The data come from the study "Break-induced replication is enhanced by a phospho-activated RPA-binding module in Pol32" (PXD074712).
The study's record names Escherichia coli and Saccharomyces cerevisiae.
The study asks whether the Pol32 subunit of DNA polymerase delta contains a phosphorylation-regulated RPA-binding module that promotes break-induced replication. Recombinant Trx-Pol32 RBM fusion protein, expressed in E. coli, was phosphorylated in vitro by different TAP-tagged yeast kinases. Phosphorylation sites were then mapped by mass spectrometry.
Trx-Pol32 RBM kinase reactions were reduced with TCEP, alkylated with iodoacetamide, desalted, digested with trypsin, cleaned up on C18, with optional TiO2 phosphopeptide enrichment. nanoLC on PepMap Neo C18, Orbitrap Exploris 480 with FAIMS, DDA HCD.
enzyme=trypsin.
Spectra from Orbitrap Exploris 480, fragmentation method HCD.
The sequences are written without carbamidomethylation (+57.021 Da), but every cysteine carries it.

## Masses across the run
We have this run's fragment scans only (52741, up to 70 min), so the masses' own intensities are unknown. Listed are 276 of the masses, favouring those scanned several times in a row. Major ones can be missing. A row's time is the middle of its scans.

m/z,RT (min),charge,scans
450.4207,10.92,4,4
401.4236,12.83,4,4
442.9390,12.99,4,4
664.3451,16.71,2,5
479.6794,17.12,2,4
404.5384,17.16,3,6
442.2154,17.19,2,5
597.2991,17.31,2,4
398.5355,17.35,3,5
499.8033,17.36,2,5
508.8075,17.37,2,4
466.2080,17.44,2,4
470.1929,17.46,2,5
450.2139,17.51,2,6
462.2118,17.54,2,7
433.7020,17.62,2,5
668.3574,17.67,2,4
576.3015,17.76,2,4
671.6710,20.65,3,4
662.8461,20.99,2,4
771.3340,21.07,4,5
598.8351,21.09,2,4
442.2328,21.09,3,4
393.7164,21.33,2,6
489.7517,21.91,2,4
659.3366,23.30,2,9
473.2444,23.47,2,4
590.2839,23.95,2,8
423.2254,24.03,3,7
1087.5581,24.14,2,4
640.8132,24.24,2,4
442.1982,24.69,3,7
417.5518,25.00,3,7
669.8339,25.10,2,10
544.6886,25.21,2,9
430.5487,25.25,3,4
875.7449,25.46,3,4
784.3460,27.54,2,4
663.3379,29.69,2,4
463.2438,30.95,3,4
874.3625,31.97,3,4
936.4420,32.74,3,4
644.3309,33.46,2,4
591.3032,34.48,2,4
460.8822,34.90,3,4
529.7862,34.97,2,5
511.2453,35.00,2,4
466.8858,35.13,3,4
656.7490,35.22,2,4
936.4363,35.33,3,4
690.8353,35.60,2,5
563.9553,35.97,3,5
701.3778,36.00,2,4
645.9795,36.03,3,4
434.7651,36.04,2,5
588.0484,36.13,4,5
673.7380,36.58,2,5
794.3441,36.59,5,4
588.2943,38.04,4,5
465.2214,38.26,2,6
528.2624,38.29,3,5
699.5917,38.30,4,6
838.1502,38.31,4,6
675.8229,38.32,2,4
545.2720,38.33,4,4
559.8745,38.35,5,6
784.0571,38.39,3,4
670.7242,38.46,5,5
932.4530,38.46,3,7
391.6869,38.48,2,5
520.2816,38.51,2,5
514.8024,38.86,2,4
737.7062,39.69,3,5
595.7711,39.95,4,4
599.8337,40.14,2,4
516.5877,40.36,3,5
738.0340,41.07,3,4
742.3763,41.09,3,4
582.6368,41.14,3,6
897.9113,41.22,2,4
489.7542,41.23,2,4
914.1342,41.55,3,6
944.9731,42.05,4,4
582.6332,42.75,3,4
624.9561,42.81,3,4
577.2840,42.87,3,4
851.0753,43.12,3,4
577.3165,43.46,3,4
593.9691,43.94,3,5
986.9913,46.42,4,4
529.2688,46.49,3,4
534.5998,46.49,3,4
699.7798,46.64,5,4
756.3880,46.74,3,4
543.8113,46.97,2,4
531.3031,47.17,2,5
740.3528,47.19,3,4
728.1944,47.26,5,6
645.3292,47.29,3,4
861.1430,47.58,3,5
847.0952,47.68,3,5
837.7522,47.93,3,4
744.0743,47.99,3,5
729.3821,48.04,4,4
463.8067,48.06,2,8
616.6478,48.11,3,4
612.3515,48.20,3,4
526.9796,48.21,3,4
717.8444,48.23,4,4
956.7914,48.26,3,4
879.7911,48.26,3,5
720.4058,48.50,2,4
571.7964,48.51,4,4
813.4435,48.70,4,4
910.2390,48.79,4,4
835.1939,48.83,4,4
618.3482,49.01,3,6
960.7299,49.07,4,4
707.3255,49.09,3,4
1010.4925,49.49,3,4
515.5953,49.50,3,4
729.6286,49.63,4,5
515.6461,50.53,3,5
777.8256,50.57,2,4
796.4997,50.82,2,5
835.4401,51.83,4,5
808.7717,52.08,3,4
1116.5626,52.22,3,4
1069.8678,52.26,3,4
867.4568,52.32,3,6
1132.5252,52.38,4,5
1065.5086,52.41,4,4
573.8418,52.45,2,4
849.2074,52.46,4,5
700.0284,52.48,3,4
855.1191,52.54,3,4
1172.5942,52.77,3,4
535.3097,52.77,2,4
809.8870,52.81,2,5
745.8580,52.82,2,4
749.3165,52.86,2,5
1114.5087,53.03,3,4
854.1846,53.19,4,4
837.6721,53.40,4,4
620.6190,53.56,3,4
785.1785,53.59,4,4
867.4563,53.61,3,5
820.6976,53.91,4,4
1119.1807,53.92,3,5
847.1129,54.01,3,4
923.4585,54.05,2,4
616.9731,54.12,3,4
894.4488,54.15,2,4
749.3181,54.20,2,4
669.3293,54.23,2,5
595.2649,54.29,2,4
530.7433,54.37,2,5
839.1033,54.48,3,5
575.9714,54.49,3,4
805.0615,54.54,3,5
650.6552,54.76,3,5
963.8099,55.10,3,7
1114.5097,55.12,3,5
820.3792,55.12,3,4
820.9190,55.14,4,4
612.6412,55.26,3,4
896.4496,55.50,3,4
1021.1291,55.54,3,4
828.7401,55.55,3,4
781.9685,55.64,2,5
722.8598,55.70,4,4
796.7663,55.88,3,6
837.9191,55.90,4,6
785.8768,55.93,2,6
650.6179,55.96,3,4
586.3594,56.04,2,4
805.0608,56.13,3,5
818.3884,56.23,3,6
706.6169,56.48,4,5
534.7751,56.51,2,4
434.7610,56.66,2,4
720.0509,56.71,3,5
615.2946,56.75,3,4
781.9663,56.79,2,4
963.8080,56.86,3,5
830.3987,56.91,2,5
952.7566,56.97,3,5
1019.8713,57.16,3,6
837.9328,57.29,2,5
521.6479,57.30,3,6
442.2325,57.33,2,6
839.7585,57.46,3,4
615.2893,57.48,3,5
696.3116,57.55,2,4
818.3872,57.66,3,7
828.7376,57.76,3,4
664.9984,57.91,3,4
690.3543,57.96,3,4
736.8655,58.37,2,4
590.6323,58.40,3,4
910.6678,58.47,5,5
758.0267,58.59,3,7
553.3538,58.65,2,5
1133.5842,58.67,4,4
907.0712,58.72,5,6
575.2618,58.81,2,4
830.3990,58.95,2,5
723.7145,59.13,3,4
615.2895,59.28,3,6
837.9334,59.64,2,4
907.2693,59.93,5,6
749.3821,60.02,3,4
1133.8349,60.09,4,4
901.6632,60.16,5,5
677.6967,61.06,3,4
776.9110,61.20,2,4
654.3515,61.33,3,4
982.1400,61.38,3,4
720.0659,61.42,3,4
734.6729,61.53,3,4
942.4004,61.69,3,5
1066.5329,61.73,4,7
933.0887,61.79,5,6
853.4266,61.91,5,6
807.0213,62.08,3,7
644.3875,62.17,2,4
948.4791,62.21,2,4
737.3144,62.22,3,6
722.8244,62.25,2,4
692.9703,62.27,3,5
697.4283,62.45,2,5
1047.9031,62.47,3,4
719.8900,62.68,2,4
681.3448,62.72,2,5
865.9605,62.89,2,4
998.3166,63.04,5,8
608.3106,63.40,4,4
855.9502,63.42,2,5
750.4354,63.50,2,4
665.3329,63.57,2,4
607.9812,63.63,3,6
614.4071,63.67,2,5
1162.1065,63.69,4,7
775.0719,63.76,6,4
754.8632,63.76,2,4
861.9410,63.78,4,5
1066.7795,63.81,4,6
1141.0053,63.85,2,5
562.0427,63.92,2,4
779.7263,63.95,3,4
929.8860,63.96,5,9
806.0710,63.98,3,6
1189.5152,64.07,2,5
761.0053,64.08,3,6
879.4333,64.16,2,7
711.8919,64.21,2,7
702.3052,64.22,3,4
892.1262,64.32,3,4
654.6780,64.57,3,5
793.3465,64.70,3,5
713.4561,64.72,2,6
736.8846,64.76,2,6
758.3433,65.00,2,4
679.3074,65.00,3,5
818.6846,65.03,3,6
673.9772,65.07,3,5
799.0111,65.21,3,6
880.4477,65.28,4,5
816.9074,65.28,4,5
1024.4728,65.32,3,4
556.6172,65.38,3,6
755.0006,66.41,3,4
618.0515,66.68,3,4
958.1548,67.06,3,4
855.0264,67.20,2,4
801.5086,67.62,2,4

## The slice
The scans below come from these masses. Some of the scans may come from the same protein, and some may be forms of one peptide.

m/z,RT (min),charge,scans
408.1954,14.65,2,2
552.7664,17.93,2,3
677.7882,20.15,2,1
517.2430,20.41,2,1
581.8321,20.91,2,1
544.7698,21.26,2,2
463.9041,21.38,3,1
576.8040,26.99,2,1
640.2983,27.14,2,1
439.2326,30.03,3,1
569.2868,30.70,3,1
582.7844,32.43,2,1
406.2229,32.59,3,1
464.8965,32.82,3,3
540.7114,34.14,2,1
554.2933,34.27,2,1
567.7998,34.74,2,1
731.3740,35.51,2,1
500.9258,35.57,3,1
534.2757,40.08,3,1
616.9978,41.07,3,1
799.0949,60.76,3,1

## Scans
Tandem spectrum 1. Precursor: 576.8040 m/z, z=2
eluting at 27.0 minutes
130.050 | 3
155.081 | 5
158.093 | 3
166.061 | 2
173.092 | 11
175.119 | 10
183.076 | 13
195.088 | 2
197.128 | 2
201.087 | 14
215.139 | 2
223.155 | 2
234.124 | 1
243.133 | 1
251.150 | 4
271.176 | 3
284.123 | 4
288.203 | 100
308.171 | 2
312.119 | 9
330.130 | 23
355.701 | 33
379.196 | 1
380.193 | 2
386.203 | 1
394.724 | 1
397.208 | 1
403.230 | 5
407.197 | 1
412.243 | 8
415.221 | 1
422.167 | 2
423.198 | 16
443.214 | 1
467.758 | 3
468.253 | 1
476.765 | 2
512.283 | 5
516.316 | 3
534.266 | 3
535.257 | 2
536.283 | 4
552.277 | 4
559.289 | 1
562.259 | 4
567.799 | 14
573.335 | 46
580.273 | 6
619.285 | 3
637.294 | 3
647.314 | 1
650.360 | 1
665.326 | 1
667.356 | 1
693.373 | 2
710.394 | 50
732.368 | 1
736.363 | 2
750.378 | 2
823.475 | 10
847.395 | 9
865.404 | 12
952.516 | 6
Call: EAEIHGIDLR
Confidence: 99%
Source protein: Phosphoenolpyruvate-dependent phosphotransferase system (ptsP, P37177)
Labelled peaks:
158.093	y1-NH3
173.092	a2
175.119	y1
183.076	b2-H2O
195.088	internal HG
201.087	b2
215.139	internal EI-CO
223.155	internal IH-CO
243.133	internal EI
251.150	internal IH
271.176	y2-NH3
288.203	y2
308.171	internal IHG
312.119	b3-H2O
330.130	b3
355.701	y6(2+)
380.193	internal EIH
386.203	y3-NH3
403.230	y3
412.243	y7(2+)
415.221	a4
423.198	internal HGID
443.214	b4
467.758	y8-H2O(2+)
468.253	y8-NH3(2+)
476.765	y8(2+)
512.283	y9(2+)
516.316	y4
552.277	a5
562.259	b5-H2O
567.799	p-H2O(2+)
573.335	y5
580.273	b5
619.285	b6-H2O
637.294	b6
693.373	y6-NH3
710.394	y6
732.368	b7-H2O
750.378	b7
823.475	y7
847.395	b8-H2O
865.404	b8
952.516	y8

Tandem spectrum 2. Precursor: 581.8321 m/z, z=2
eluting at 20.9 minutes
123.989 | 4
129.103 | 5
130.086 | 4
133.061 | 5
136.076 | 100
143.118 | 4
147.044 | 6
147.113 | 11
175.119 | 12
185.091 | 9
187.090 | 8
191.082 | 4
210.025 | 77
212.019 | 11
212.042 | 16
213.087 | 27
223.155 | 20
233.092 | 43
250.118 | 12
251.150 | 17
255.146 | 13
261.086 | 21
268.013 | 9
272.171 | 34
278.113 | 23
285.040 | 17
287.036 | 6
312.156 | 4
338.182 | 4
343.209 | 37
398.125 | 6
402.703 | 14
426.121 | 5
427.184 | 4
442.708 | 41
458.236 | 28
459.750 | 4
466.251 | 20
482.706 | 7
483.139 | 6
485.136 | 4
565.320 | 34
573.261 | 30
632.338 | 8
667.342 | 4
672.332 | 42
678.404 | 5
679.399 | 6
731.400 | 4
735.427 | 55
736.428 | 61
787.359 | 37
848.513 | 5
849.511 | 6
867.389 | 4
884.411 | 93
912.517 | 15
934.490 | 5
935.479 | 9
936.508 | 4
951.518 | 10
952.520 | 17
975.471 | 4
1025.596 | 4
Call: HLSLHSELVK
Confidence: 90%
Source protein: Putative Lon protease homolog (ycbZ, P75867)
Labelled peaks:
129.103	y1-H2O
130.086	y1-NH3
147.113	y1
223.155	a2
251.150	b2
338.182	b3
402.703	b7(2+)
912.517	y8
1025.596	y9
Probable co-eluting peptide: YNPDVDDAPR (2+, m/z 581.26): y1 175.119, y2 272.171, b2 278.113, y3 343.209, y4 458.236, y5 573.261, y6 672.332, y7 787.359, y8 884.411

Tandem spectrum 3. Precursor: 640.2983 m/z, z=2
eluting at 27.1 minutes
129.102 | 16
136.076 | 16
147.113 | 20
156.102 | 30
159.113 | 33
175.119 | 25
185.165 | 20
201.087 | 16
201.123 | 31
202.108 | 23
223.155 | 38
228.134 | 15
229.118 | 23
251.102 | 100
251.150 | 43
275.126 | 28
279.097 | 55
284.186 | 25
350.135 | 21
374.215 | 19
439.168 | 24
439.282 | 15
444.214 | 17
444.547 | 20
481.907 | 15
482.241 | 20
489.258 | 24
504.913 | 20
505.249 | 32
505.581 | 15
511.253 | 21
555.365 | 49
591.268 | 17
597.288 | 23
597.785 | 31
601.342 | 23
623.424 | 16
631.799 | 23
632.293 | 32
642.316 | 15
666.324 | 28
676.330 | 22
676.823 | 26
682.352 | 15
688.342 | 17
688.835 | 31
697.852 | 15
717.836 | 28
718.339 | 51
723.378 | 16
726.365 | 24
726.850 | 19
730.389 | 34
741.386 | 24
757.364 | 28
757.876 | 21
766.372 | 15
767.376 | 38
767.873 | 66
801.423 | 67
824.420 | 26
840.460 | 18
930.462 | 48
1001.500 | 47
Call: DYAEAENLAQR
Confidence: 99%
Source protein: Phosphoenolpyruvate-dependent phosphotransferase system (ptsP, P37177)
Labelled peaks:
136.076	Imm-Y
175.119	y1
251.102	a2
279.097	b2
350.135	b3
374.215	y3
601.342	y5
730.389	y6
801.423	y7
930.462	y8
1001.500	y9

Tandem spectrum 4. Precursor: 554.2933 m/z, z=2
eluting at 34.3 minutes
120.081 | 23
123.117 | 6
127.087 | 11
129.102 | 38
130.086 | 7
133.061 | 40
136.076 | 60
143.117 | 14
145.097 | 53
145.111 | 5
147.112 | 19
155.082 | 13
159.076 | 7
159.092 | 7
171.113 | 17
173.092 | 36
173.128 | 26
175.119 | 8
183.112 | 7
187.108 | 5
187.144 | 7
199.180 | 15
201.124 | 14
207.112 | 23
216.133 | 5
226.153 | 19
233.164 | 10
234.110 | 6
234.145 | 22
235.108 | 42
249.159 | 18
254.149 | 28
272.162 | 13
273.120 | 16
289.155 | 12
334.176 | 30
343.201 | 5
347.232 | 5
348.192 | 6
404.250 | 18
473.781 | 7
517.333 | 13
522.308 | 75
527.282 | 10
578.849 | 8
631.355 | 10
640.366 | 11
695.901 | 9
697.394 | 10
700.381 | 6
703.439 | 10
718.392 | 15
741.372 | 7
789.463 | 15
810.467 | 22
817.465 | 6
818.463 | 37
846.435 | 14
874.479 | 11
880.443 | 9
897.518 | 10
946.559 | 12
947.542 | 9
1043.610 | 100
Call: RVDFISVGTN
Confidence: 80%
Source protein: Phosphoenolpyruvate-dependent phosphotransferase system (ptsP, P37177), if the peptide is right
Labelled peaks:
120.081	Imm-F
133.061	y1
234.110	y2
273.120	y3-H2O
631.355	b5
700.381	b6-H2O
718.392	b6
789.463	a7
817.465	b7
874.479	b8

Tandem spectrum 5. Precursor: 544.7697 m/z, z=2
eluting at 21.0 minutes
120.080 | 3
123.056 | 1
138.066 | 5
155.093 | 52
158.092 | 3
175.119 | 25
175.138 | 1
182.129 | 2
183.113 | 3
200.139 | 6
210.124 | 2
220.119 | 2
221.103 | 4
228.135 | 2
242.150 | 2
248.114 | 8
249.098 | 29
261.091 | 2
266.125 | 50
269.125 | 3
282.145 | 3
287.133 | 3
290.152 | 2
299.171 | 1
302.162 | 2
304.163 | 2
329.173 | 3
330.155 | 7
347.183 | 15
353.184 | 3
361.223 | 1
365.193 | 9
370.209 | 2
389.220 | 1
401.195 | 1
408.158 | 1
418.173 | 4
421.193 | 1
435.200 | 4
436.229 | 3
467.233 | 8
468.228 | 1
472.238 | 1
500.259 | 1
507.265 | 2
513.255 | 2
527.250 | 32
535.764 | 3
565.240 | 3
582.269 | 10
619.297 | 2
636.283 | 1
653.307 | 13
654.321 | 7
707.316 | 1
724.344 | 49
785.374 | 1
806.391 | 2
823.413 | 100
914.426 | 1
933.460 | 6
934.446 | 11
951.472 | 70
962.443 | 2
Call: HQVAAFMER
Confidence: 99%
Source protein: Phosphoenolpyruvate-dependent phosphotransferase system (ptsP, P37177)
Labelled peaks:
120.080	Imm-F
158.092	y1-NH3
175.119	y1
200.139	internal QV-CO
228.135	internal QV
242.150	internal VAA
248.114	b2-H2O
249.098	b2-NH3
261.091	internal ME
266.125	b2
287.133	y2-NH3
290.152	internal AAF
299.171	internal QVA
304.163	y2
347.183	b3-H2O
365.193	b3
370.209	internal QVAA
389.220	internal VAAF
408.158	internal FME
418.173	y3-NH3
421.193	internal AAFM
435.200	y3
436.229	b4
467.233	y8-H2O(2+)
507.265	b5
535.764	p-H2O(2+)
565.240	y4-NH3
582.269	y4
636.283	y5-NH3
653.307	y5
707.316	y6-NH3
724.344	y6
785.374	b7
806.391	y7-NH3
823.413	y7
914.426	b8
933.460	y8-H2O
934.446	y8-NH3
951.472	y8

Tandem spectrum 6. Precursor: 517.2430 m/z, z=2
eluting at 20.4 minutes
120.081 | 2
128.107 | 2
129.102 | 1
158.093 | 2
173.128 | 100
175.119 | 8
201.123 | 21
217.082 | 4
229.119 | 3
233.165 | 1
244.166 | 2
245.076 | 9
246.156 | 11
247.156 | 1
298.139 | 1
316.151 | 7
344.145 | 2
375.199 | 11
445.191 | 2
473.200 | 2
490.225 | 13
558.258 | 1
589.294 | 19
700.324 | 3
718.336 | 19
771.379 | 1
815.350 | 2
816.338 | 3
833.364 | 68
Call: SLDEVDEAR
Confidence: 99%
Source protein: Phosphoenolpyruvate-dependent phosphotransferase system (ptsP, P37177)
Labelled peaks:
158.093	y1-NH3
173.128	a2
175.119	y1
201.123	b2
217.082	internal DE-CO
229.119	internal LD
245.076	internal DE
246.156	y2
298.139	b3-H2O
316.151	b3
344.145	internal DEV
375.199	y3
445.191	b4
473.200	y4-NH3
490.225	y4
589.294	y5
700.324	y6-H2O
718.336	y6
815.350	y7-H2O
816.338	y7-NH3
833.364	y7

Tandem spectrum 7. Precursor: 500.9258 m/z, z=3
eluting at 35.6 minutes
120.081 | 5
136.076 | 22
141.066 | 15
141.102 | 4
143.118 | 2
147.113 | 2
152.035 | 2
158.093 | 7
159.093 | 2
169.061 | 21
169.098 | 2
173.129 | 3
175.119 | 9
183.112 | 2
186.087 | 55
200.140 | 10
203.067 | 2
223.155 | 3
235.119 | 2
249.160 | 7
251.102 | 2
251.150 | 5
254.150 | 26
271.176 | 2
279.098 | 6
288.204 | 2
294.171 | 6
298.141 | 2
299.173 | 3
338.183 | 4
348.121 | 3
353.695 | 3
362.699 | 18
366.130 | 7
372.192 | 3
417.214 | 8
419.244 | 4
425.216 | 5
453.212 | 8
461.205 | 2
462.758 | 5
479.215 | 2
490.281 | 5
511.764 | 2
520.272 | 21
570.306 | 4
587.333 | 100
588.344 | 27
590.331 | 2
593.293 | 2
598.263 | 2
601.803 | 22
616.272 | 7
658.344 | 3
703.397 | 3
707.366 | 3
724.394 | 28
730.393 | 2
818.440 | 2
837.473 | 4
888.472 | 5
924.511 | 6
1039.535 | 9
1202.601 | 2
Call: ANIYDSLHPAMLR
Confidence: 99%
Source protein: Phosphoenolpyruvate-dependent phosphotransferase system (ptsP, P37177)
Labelled peaks:
136.076	Imm-Y
141.102	internal PA-CO
158.093	a2
169.061	b2-NH3
169.098	internal PA
175.119	y1
186.087	b2
203.067	internal DS
223.155	internal LH-CO
235.119	internal HP
251.102	internal YD-CO
251.150	internal LH
271.176	a3
279.098	internal YD
288.204	y2
294.171	y5(2+)
299.173	b3
338.183	internal SLH
348.121	internal YDS-H2O
362.699	y6(2+)
366.130	internal YDS
419.244	y3
453.212	internal DSLH
462.758	y8(2+)
479.215	internal IYDS
490.281	y4
511.764	y9-NH3(2+)
520.272	y9(2+)
570.306	y5-NH3
587.333	y5
593.293	y10-NH3(2+)
601.803	y10(2+)
658.344	y11(2+)
707.366	y6-NH3
724.394	y6
837.473	y7
924.511	y8
1039.535	y9
1202.601	y10

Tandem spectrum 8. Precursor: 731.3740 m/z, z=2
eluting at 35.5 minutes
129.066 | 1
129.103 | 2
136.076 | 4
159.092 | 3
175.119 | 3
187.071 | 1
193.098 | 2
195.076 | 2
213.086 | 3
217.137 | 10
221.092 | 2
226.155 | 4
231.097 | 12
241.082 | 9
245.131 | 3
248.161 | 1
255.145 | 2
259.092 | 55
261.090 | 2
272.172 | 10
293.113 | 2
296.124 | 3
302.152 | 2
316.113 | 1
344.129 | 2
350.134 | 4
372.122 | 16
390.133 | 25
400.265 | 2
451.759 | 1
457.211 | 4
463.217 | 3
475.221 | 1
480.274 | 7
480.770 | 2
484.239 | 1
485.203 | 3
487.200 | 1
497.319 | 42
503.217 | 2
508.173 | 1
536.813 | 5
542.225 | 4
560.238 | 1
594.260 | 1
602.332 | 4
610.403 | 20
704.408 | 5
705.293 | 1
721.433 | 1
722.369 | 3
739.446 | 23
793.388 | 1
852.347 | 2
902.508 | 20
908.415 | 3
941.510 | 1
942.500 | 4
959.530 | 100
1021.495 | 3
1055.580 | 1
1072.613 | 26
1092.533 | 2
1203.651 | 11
Call: EEMIGYEIPKPR
Confidence: 99%
Source protein: Phosphoenolpyruvate-dependent phosphotransferase system (ptsP, P37177)
Labelled peaks:
136.076	Imm-Y
175.119	y1
193.098	internal GY-CO
217.137	internal MI-CO
221.092	internal GY
226.155	internal PK
231.097	a2
241.082	b2-H2O
245.131	internal MI
255.145	y2-NH3
259.092	b2
261.090	internal EM
272.172	y2
293.113	internal YE
302.152	internal MIG
350.134	internal GYE
372.122	b3-H2O
390.133	b3
400.265	y3
451.759	y7(2+)
463.217	internal IGYE
475.221	a4
485.203	b4-H2O
497.319	y4
503.217	b4
536.813	y9(2+)
542.225	b5-H2O
560.238	b5
602.332	y10(2+)
610.403	y5
705.293	b6-H2O
721.433	y6-H2O
722.369	p-H2O(2+)
739.446	y6
852.347	b7
902.508	y7
942.500	y8-NH3
959.530	y8
1055.580	y9-NH3
1072.613	y9
1203.651	y10

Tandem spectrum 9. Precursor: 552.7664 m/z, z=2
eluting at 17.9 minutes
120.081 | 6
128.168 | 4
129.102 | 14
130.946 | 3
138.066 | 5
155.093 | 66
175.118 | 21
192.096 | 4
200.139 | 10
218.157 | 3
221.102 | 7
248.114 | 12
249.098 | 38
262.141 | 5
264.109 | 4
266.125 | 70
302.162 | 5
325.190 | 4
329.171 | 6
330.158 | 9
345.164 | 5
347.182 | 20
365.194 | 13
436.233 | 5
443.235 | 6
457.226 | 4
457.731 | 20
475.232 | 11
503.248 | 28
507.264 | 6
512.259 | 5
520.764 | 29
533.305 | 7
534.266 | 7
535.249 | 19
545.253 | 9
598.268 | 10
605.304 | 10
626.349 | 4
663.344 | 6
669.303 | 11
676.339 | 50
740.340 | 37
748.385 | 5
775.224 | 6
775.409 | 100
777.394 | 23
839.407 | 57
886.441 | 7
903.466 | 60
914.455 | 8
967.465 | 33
Relative to scan 5, the neutral mass is about 15.99 Da heavier. Recurring here: scan 5's b2, b3, b4, b5 and y1. Shifted by that mass: scan 5's y4 to 598.268, y5 to 669.303, y6 to 740.340, y7 to 839.407, y8 to 967.465.
Call: HQVAAFM[+15.9949]ER
Confidence: 99%
Source protein: Phosphoenolpyruvate-dependent phosphotransferase system (ptsP, P37177)
Labelled peaks:
120.081	Imm-F
175.118	y1
248.114	b2-H2O
249.098	b2-NH3
266.125	b2
347.182	b3-H2O
365.194	b3
436.233	b4
475.232	y8-H2O(2+)
507.264	b5
520.764	p-CH4SO(2+)
534.266	y4-CH4SO
598.268	y4
605.304	y5-CH4SO
669.303	y5
676.339	y6-CH4SO
740.340	y6
775.409	y7-CH4SO
839.407	y7
903.466	y8-CH4SO
967.465	y8

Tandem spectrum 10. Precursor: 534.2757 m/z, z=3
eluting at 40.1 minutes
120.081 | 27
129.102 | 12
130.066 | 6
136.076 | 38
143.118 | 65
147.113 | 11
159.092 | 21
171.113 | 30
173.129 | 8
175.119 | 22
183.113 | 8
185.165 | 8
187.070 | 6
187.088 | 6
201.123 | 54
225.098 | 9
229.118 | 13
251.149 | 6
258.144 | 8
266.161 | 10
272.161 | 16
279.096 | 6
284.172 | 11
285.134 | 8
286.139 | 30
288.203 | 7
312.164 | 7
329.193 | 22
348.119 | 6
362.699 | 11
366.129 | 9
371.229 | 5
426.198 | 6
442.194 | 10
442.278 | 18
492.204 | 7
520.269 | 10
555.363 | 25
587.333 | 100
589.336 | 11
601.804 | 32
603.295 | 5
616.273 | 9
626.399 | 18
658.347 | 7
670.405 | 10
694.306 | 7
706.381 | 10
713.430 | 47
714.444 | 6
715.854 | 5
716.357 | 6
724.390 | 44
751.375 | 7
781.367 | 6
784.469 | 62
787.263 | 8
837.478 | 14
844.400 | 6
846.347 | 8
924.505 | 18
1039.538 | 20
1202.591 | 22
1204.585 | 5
Relative to scan 7, the neutral mass is about 100.05 Da heavier. The peaks in common include scan 7's y6(2+), y7, y8, y9, y9(2+), y10, y10(2+) and y11(2+). Moved by the same mass: scan 7's b2 to 286.139 (b3 here).
Call: VAN[+0.9840]IYDSLHPAMLR
Confidence: 99%
Source protein: Phosphoenolpyruvate-dependent phosphotransferase system (ptsP, P37177)
Labelled peaks:
136.076	Imm-Y
143.118	a2
171.113	b2
173.129	internal SL-CO
175.119	y1
183.113	internal SL-H2O
187.070	internal AN[+0.9840]
201.123	internal SL
229.118	internal N[+0.9840]I
251.149	internal LH
258.144	a3
279.096	internal YD
286.139	b3
288.203	y2
348.119	internal YDS-H2O
362.699	y6(2+)
366.129	internal YDS
520.269	y9(2+)
587.333	y5
601.804	y10(2+)
658.347	y11(2+)
715.854	y12(2+)
716.357	y12(2+) isotope
724.390	y6
751.375	y13(2+)
837.478	y7
924.505	y8
1039.538	y9
1202.591	y10

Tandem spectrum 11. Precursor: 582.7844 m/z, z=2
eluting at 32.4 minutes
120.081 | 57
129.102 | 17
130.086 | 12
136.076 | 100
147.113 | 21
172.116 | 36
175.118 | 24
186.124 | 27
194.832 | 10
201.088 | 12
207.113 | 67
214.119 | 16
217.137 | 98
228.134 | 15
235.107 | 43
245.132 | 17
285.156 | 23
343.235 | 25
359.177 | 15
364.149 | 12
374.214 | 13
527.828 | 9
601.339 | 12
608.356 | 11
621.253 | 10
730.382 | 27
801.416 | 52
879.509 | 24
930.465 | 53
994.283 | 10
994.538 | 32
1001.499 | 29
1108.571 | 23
Against scan 3, the neutral mass is about 115.03 Da lighter. The peaks in common include that scan's y1, y3, y5, y6, y7, y8 and y9. Moved by the same mass: scan 3's b3 to 235.107 (b2 here).
Call: YAEAENLAQR
Confidence: 99%
Source protein: Phosphoenolpyruvate-dependent phosphotransferase system (ptsP, P37177)
Labelled peaks:
136.076	Imm-Y
175.118	y1
201.088	internal AE
207.113	a2
228.134	internal NL
235.107	b2
364.149	b3
374.214	y3
601.339	y5
730.382	y6
801.416	y7
930.465	y8
1001.499	y9

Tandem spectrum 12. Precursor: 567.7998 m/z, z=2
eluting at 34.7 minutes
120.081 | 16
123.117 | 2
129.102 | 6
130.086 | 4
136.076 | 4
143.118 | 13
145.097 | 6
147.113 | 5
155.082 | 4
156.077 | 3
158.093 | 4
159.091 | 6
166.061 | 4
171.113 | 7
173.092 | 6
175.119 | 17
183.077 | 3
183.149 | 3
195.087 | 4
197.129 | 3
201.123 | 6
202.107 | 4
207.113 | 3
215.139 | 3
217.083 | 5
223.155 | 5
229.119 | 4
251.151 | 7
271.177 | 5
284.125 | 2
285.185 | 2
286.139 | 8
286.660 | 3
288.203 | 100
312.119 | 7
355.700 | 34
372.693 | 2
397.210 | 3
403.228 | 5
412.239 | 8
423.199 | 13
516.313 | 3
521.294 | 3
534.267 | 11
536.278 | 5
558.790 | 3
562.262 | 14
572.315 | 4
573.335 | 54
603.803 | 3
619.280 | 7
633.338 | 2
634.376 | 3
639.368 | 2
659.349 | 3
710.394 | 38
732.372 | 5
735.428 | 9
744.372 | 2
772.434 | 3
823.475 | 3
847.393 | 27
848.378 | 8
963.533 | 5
Call: E[-18.0106]AEIHGIDLR
Confidence: 45%
Competing matches: EAE[-18.0106]IHGIDLR (prob. 40%)
The peaks do not settle the modification site.
Source protein: Phosphoenolpyruvate-dependent phosphotransferase system (ptsP, P37177)
Labelled peaks for the first candidate:
143.118	internal GI-CO
155.082	a2
158.093	y1-NH3
171.113	internal GI
175.119	y1
183.077	b2
195.087	internal HG
201.123	internal ID-CO
223.155	internal IH-CO
229.119	internal ID
251.151	internal IH
271.177	y2-NH3
284.125	a3
286.139	internal GID
288.203	y2
312.119	b3
355.700	y6(2+)
403.228	y3
412.239	y7(2+)
423.199	internal HGID
516.313	y4
534.267	a5
558.790	p-H2O(2+)
562.262	b5
573.335	y5
619.280	b6
710.394	y6
732.372	b7
823.475	y7
847.393	b8

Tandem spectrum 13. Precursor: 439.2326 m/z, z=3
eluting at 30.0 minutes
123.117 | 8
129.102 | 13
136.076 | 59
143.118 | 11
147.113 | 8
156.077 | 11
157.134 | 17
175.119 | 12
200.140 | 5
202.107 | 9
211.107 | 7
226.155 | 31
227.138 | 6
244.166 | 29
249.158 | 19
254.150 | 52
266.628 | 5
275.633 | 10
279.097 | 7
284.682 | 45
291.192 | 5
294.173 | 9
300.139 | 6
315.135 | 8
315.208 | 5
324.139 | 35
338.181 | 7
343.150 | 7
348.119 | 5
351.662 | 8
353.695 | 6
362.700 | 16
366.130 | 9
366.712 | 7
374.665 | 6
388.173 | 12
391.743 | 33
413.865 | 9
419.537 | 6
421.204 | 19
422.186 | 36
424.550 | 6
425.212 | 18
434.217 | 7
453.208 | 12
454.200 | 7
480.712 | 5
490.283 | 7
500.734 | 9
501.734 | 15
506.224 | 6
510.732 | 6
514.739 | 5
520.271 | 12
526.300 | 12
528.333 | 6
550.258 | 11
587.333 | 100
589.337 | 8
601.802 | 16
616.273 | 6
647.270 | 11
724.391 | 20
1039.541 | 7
Compared with scan 7, the neutral mass is about 185.08 Da lighter. Shared peaks include that scan's y4, y5, y5(2+), y6, y6(2+), y9, y9(2+) and y10(2+).
Call: IYDSLHPAMLR
Confidence: 99%
Source protein: Phosphoenolpyruvate-dependent phosphotransferase system (ptsP, P37177)
Labelled peaks:
136.076	Imm-Y
175.119	y1
249.158	a2
294.173	y5(2+)
300.139	internal PAM
338.181	internal SLH
348.119	internal YDS-H2O
362.700	y6(2+)
366.130	internal YDS
453.208	internal DSLH
490.283	y4
514.739	b9(2+)
520.271	y9(2+)
587.333	y5
601.802	y10(2+)
724.391	y6
1039.541	y9

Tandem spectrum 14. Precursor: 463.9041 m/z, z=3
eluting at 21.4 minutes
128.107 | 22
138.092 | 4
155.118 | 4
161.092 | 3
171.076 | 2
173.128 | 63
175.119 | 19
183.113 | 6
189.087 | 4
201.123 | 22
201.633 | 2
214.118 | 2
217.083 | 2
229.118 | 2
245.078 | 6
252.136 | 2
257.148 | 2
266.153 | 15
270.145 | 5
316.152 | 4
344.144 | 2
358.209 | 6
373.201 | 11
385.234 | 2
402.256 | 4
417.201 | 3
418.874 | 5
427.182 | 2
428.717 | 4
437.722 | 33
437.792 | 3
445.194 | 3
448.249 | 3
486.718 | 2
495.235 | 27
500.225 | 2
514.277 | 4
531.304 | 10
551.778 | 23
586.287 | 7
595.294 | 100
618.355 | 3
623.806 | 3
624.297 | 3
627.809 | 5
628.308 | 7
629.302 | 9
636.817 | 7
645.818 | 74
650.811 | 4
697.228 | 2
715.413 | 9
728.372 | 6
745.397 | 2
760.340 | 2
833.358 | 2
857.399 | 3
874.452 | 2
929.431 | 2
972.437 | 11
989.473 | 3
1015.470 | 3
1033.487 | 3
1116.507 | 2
Call: VTSLDEVDEARR
Confidence: 99%
Source protein: Phosphoenolpyruvate-dependent phosphotransferase system (ptsP, P37177)
Labelled peaks:
161.092	internal TS-CO
171.076	internal TS-H2O
173.128	a2
175.119	y1
183.113	b2-H2O
189.087	internal TS
201.123	b2
201.633	y3(2+)
217.083	internal DE-CO
229.118	internal LD
245.078	internal DE
257.148	y4-H2O(2+)
266.153	y4(2+)
270.145	b3-H2O
316.152	internal SLD
344.144	internal DEV
373.201	y6(2+)
385.234	y3-NH3
402.256	y3
417.201	internal TSLD
428.717	y7-H2O(2+)
437.722	y7(2+)
445.194	internal SLDE
486.718	y8-NH3(2+)
495.235	y8(2+)
514.277	y4-NH3
531.304	y4
551.778	y9(2+)
586.287	y10-H2O(2+)
595.294	y10(2+)
629.302	y5-NH3
636.817	y11-H2O(2+)
645.818	y11(2+)
728.372	y6-NH3
745.397	y6
972.437	y8-NH3
989.473	y8

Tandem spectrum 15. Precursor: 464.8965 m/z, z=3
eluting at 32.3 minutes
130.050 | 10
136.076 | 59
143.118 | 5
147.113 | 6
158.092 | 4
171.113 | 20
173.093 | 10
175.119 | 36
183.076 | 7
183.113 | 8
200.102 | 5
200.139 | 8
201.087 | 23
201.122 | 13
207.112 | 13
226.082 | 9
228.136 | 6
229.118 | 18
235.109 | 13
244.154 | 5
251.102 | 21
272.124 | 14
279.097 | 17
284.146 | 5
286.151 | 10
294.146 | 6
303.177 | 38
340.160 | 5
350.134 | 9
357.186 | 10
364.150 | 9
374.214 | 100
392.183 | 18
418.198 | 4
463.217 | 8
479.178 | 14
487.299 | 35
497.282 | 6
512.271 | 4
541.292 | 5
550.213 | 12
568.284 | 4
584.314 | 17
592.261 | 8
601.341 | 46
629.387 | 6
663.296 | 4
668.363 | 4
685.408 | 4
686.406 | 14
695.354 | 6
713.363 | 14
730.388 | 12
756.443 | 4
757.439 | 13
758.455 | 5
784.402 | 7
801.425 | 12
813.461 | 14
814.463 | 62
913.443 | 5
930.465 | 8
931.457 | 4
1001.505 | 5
Against scan 3, the neutral mass is about 113.09 Da heavier. Recurring here: scan 3's y1, y3, y5, y6, y7, y8 and y9. Shifted by that mass: that scan's b2 to 392.183 (b3 here), b3 to 463.217 (b4 here).
Call: IDYAEAENLAQR
Confidence: 99%
Source protein: Phosphoenolpyruvate-dependent phosphotransferase system (ptsP, P37177)
Labelled peaks:
136.076	Imm-Y
158.092	y1-NH3
173.093	internal AE-CO
175.119	y1
183.076	internal AE-H2O
200.102	internal AQ
200.139	internal NL-CO
201.087	internal AE
201.122	a2
207.112	internal YA-CO
228.136	internal NL
229.118	b2
235.109	internal YA
244.154	y4(2+)
251.102	internal DY-CO
272.124	internal AEA
279.097	internal DY
286.151	y2-NH3
303.177	y2
350.134	internal DYA
357.186	y3-NH3
364.150	internal YAE
374.214	y3
392.183	b3
463.217	b4
479.178	internal DYAE
487.299	y4
584.314	y5-NH3
592.261	b5
601.341	y5
663.296	b6
713.363	y6-NH3
730.388	y6
784.402	y7-NH3
801.425	y7
913.443	y8-NH3
930.465	y8
1001.505	y9

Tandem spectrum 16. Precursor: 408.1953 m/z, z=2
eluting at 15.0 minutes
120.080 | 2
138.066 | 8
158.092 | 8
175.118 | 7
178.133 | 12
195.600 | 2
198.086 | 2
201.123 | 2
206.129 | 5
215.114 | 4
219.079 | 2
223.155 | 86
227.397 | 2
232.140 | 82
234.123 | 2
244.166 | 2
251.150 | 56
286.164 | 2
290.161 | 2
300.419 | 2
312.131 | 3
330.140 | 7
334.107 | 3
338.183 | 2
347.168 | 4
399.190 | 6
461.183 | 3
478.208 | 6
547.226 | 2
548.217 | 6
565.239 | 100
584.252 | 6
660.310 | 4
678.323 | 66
Call: HLSMN[+0.9840]GR
Confidence: 99%
Source protein: Phosphoenolpyruvate-dependent phosphotransferase system (ptsP, P37177)
Labelled peaks:
158.092	y1-NH3
175.118	y1
201.123	internal LS
215.114	y2-NH3
219.079	internal SM
223.155	a2
232.140	y2
251.150	b2
312.131	b6-H2O(2+)
330.140	y3-NH3
334.107	internal SMN[+0.9840]
338.183	b3
347.168	y3
399.190	p-H2O(2+)
461.183	y4-NH3
478.208	y4
547.226	y5-H2O
548.217	y5-NH3
565.239	y5
584.252	b5
660.310	y6-H2O
678.323	y6

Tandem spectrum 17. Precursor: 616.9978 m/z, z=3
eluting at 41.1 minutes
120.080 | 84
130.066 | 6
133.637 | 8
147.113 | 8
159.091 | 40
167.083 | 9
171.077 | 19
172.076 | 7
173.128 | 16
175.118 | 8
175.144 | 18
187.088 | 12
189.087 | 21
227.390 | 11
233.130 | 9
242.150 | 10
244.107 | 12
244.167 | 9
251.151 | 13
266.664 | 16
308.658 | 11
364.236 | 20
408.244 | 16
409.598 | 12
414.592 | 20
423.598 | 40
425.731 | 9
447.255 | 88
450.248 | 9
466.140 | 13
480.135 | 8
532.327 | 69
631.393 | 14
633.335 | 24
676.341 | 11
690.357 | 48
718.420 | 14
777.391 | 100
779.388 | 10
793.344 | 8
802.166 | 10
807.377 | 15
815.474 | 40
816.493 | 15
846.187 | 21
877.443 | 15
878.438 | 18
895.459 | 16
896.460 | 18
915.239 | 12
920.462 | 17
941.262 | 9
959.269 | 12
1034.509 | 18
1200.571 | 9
Call: LQAHPEMLNPSVPLFR
Confidence: 99%
Source protein: Glyoxylate/hydroxypyruvate reductase A (ghrA, P75913)
Labelled peaks:
120.080	Imm-F
175.118	y1
242.150	b2
266.664	y4(2+)
408.244	y7(2+)
450.248	b4
532.327	y4
631.393	y5
676.341	b6
718.420	y6
779.388	a7
807.377	b7
815.474	y7
920.462	b8
1034.509	b9
1200.571	b11-H2O

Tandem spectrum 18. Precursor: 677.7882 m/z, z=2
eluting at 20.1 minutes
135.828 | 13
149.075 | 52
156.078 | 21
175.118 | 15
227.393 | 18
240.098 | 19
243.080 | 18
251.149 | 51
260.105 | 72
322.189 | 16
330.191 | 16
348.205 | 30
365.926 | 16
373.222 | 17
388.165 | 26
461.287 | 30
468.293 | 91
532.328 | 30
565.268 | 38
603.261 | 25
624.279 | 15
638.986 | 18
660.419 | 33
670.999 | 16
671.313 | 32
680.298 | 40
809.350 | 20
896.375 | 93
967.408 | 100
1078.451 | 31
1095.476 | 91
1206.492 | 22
Call: MQQASEDEFNR
Confidence: 99%
Source protein: 2-octaprenylphenol hydroxylase (ubiI, Q8XD31)
Labelled peaks:
175.118	y1
243.080	b2-NH3
260.105	b2
388.165	b3
565.268	y4
603.261	y10-H2O(2+)
680.298	y5
809.350	y6
896.375	y7
967.408	y8
1078.451	y9-NH3
1095.476	y9
1206.492	y10-NH3

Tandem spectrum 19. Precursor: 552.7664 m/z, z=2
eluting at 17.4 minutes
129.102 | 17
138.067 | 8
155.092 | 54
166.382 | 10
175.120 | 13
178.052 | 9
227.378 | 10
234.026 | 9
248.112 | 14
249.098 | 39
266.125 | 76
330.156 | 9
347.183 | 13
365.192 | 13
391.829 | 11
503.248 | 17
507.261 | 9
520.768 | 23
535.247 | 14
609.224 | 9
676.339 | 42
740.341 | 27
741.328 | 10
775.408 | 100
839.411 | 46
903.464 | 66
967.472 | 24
Same precursor as scan 9. Recurring here: that scan's b2, b3, b5, y1, y6, y7 and y8.
Call: HQVAAFM[+15.9949]ER
Confidence: 99%
Source protein: Phosphoenolpyruvate-dependent phosphotransferase system (ptsP, P37177)
Labelled peaks:
175.120	y1
248.112	b2-H2O
249.098	b2-NH3
266.125	b2
347.183	b3-H2O
365.192	b3
507.261	b5
520.768	p-CH4SO(2+)
676.339	y6-CH4SO
740.341	y6
775.408	y7-CH4SO
839.411	y7
903.464	y8-CH4SO
967.472	y8

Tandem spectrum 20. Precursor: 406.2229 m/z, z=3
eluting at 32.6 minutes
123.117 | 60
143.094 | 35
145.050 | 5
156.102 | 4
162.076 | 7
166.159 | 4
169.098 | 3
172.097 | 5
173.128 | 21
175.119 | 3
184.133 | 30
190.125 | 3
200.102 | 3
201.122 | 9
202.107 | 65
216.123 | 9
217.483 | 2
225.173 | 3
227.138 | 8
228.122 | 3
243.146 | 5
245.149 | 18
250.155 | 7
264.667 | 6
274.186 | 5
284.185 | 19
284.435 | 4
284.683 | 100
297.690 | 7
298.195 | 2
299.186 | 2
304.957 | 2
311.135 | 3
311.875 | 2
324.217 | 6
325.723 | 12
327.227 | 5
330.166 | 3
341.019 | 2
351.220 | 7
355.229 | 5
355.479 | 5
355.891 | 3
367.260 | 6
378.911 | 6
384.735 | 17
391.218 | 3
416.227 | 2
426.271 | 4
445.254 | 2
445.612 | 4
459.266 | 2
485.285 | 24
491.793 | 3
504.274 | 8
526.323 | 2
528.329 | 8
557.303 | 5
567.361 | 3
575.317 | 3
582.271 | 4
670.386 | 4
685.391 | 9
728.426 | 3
Call: SLEAQLATEVR
Confidence: 90%
Source protein: Phosphoenolpyruvate-dependent phosphotransferase system (ptsP, P37177)
Labelled peaks:
173.128	a2
175.119	y1
201.122	b2
274.186	y2
330.166	b3
504.274	y4
557.303	y5-H2O
575.317	y5
670.386	y6-H2O

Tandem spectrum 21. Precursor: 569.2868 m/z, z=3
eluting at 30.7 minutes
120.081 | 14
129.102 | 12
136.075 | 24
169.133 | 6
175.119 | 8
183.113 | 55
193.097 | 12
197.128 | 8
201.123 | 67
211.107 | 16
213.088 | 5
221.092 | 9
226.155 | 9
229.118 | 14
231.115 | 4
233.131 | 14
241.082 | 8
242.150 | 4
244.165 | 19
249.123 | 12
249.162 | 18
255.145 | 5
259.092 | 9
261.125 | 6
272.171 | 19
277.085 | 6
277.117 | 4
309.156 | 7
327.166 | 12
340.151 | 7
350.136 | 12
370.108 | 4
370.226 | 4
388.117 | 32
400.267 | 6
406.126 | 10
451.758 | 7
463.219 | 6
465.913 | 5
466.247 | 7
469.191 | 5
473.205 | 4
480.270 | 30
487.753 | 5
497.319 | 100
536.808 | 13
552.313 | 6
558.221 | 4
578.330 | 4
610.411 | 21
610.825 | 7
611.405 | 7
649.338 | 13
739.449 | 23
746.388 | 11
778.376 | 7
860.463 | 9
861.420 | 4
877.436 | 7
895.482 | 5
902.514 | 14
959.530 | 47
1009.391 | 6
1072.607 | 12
Against scan 8, this peptide measures about 244.11 Da heavier. Shared peaks include scan 8's y3, y4, y6, y7, y7(2+), y8, y9 and y9(2+).
Call: EVEEM[+15.9949]IGYEIPKPR
Confidence: 99%
Source protein: Phosphoenolpyruvate-dependent phosphotransferase system (ptsP, P37177)
Labelled peaks:
136.075	Imm-Y
175.119	y1
193.097	internal GY-CO
201.123	a2
211.107	b2-H2O
221.092	internal GY
226.155	internal PK
229.118	b2
233.131	internal M[+15.9949]I-CO
241.082	internal EE-H2O
249.162	y4(2+)
255.145	y2-NH3
259.092	internal EE
261.125	internal M[+15.9949]I
272.171	y2
277.085	internal EM[+15.9949]
340.151	b3-H2O
350.136	internal GYE
370.226	y6(2+)
388.117	internal EEM[+15.9949]-H2O
400.267	y3
406.126	internal EEM[+15.9949]
451.758	y7(2+)
463.219	internal IGYE
469.191	b4-H2O
480.270	y8(2+)
497.319	y4
536.808	y9(2+)
739.449	y6
902.514	y7
959.530	y8
1072.607	y9

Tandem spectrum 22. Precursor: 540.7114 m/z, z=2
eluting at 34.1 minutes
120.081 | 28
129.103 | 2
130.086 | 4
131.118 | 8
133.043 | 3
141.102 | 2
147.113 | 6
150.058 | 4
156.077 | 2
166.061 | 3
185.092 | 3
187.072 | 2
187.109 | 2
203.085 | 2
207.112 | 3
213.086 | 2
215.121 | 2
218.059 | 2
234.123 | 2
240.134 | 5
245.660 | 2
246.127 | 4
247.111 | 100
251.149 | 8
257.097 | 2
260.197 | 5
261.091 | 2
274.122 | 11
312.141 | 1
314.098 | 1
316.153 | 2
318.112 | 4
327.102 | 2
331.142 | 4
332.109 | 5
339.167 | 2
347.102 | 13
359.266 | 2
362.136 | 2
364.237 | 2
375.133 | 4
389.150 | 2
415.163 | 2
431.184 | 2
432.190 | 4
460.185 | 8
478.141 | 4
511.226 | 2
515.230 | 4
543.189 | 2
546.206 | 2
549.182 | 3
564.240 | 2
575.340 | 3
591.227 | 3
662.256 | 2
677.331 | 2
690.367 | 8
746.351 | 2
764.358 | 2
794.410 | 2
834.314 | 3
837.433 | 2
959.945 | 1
Call: LCGEMAGDPM
Confidence: 99%
Source protein: Phosphoenolpyruvate-dependent phosphotransferase system (ptsP, P37177)
Labelled peaks:
133.043	Imm-C(cam)
150.058	y1
185.092	internal DP-CO
187.072	internal GE
203.085	internal MA
213.086	internal DP
218.059	internal CG
246.127	a2
247.111	y2
261.091	internal EM
274.122	b2
318.112	internal GEM
331.142	b3
347.102	internal CGE
362.136	y3
375.133	internal MAGD
389.150	internal GEMA
432.190	a4
460.185	b4
478.141	internal CGEM
591.227	b5
662.256	b6
834.314	b8

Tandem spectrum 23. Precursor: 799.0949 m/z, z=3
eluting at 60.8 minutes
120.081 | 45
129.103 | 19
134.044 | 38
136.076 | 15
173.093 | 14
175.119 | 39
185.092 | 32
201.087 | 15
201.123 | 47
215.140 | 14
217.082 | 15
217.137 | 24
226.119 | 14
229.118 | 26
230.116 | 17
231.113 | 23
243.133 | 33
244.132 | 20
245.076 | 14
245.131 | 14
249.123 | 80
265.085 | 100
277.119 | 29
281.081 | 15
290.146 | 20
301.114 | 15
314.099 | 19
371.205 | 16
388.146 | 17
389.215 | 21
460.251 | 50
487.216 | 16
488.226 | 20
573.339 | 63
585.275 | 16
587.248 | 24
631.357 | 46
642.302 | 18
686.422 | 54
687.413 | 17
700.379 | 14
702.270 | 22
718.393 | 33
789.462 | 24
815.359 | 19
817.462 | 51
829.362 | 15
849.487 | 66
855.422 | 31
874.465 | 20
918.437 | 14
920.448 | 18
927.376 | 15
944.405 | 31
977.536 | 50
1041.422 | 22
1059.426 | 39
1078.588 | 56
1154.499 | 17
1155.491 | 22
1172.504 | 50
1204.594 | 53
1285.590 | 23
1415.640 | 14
Call: RVDFISVGTNDLTQYILAVDR
Confidence: 99%
Source protein: Phosphoenolpyruvate-dependent phosphotransferase system (ptsP, P37177)
Labelled peaks:
120.081	b2-NH3(2+)
136.076	Imm-Y
175.119	y1
201.123	internal IS
215.140	internal LT
226.119	internal SVG-H2O
229.118	internal DL
230.116	internal TQ
244.132	internal SVG
290.146	y2
371.205	b3
388.146	internal GTND
389.215	y3
460.251	y4
573.339	y5
631.357	b5
686.422	y6
700.379	b6-H2O
718.393	b6
789.462	a7
817.462	b7
849.487	y7
855.422	b15(2+)
874.465	b8
977.536	y8
1078.588	y9
1204.594	b11

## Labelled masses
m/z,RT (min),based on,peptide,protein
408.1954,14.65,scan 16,HLSMN[+0.9840]GR,ptsP
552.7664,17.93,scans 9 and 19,HQVAAFM[+15.9949]ER,ptsP
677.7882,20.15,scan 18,MQQASEDEFNR,ubiI
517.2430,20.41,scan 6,SLDEVDEAR,ptsP
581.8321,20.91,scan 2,HLSLHSELVK,ycbZ
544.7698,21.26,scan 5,HQVAAFMER,ptsP
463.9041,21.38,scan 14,VTSLDEVDEARR,ptsP
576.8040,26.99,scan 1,EAEIHGIDLR,ptsP
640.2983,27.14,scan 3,DYAEAENLAQR,ptsP
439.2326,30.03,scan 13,IYDSLHPAMLR,ptsP
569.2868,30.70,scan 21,EVEEM[+15.9949]IGYEIPKPR,ptsP
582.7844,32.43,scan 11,YAEAENLAQR,ptsP
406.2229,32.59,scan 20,SLEAQLATEVR,ptsP
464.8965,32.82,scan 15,IDYAEAENLAQR,ptsP
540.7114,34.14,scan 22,LCGEMAGDPM,ptsP
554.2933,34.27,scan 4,RVDFISVGTN (uncertain),"ptsP, if the peptide is right"
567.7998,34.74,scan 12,E[-18.0106]AEIHGIDLR (site uncertain),ptsP
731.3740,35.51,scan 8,EEMIGYEIPKPR,ptsP
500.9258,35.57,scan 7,ANIYDSLHPAMLR,ptsP
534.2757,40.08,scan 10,VAN[+0.9840]IYDSLHPAMLR,ptsP
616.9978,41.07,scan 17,LQAHPEMLNPSVPLFR,ghrA
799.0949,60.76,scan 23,RVDFISVGTNDLTQYILAVDR,ptsP

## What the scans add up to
- Scans 1, 3, 5, 6, 7, 8, 9, 10, 11, 12, 13, 14, 15, 16, 19, 20, 21, 22 and 23: 16 peptides of Phosphoenolpyruvate-dependent phosphotransferase system (ptsP, P37177). These scans cover residues 559-570, 578-591, 611-631, 636-649, 657-676, 688-694 and 706-737 of its 748 residues. Scan 4 may belong here too.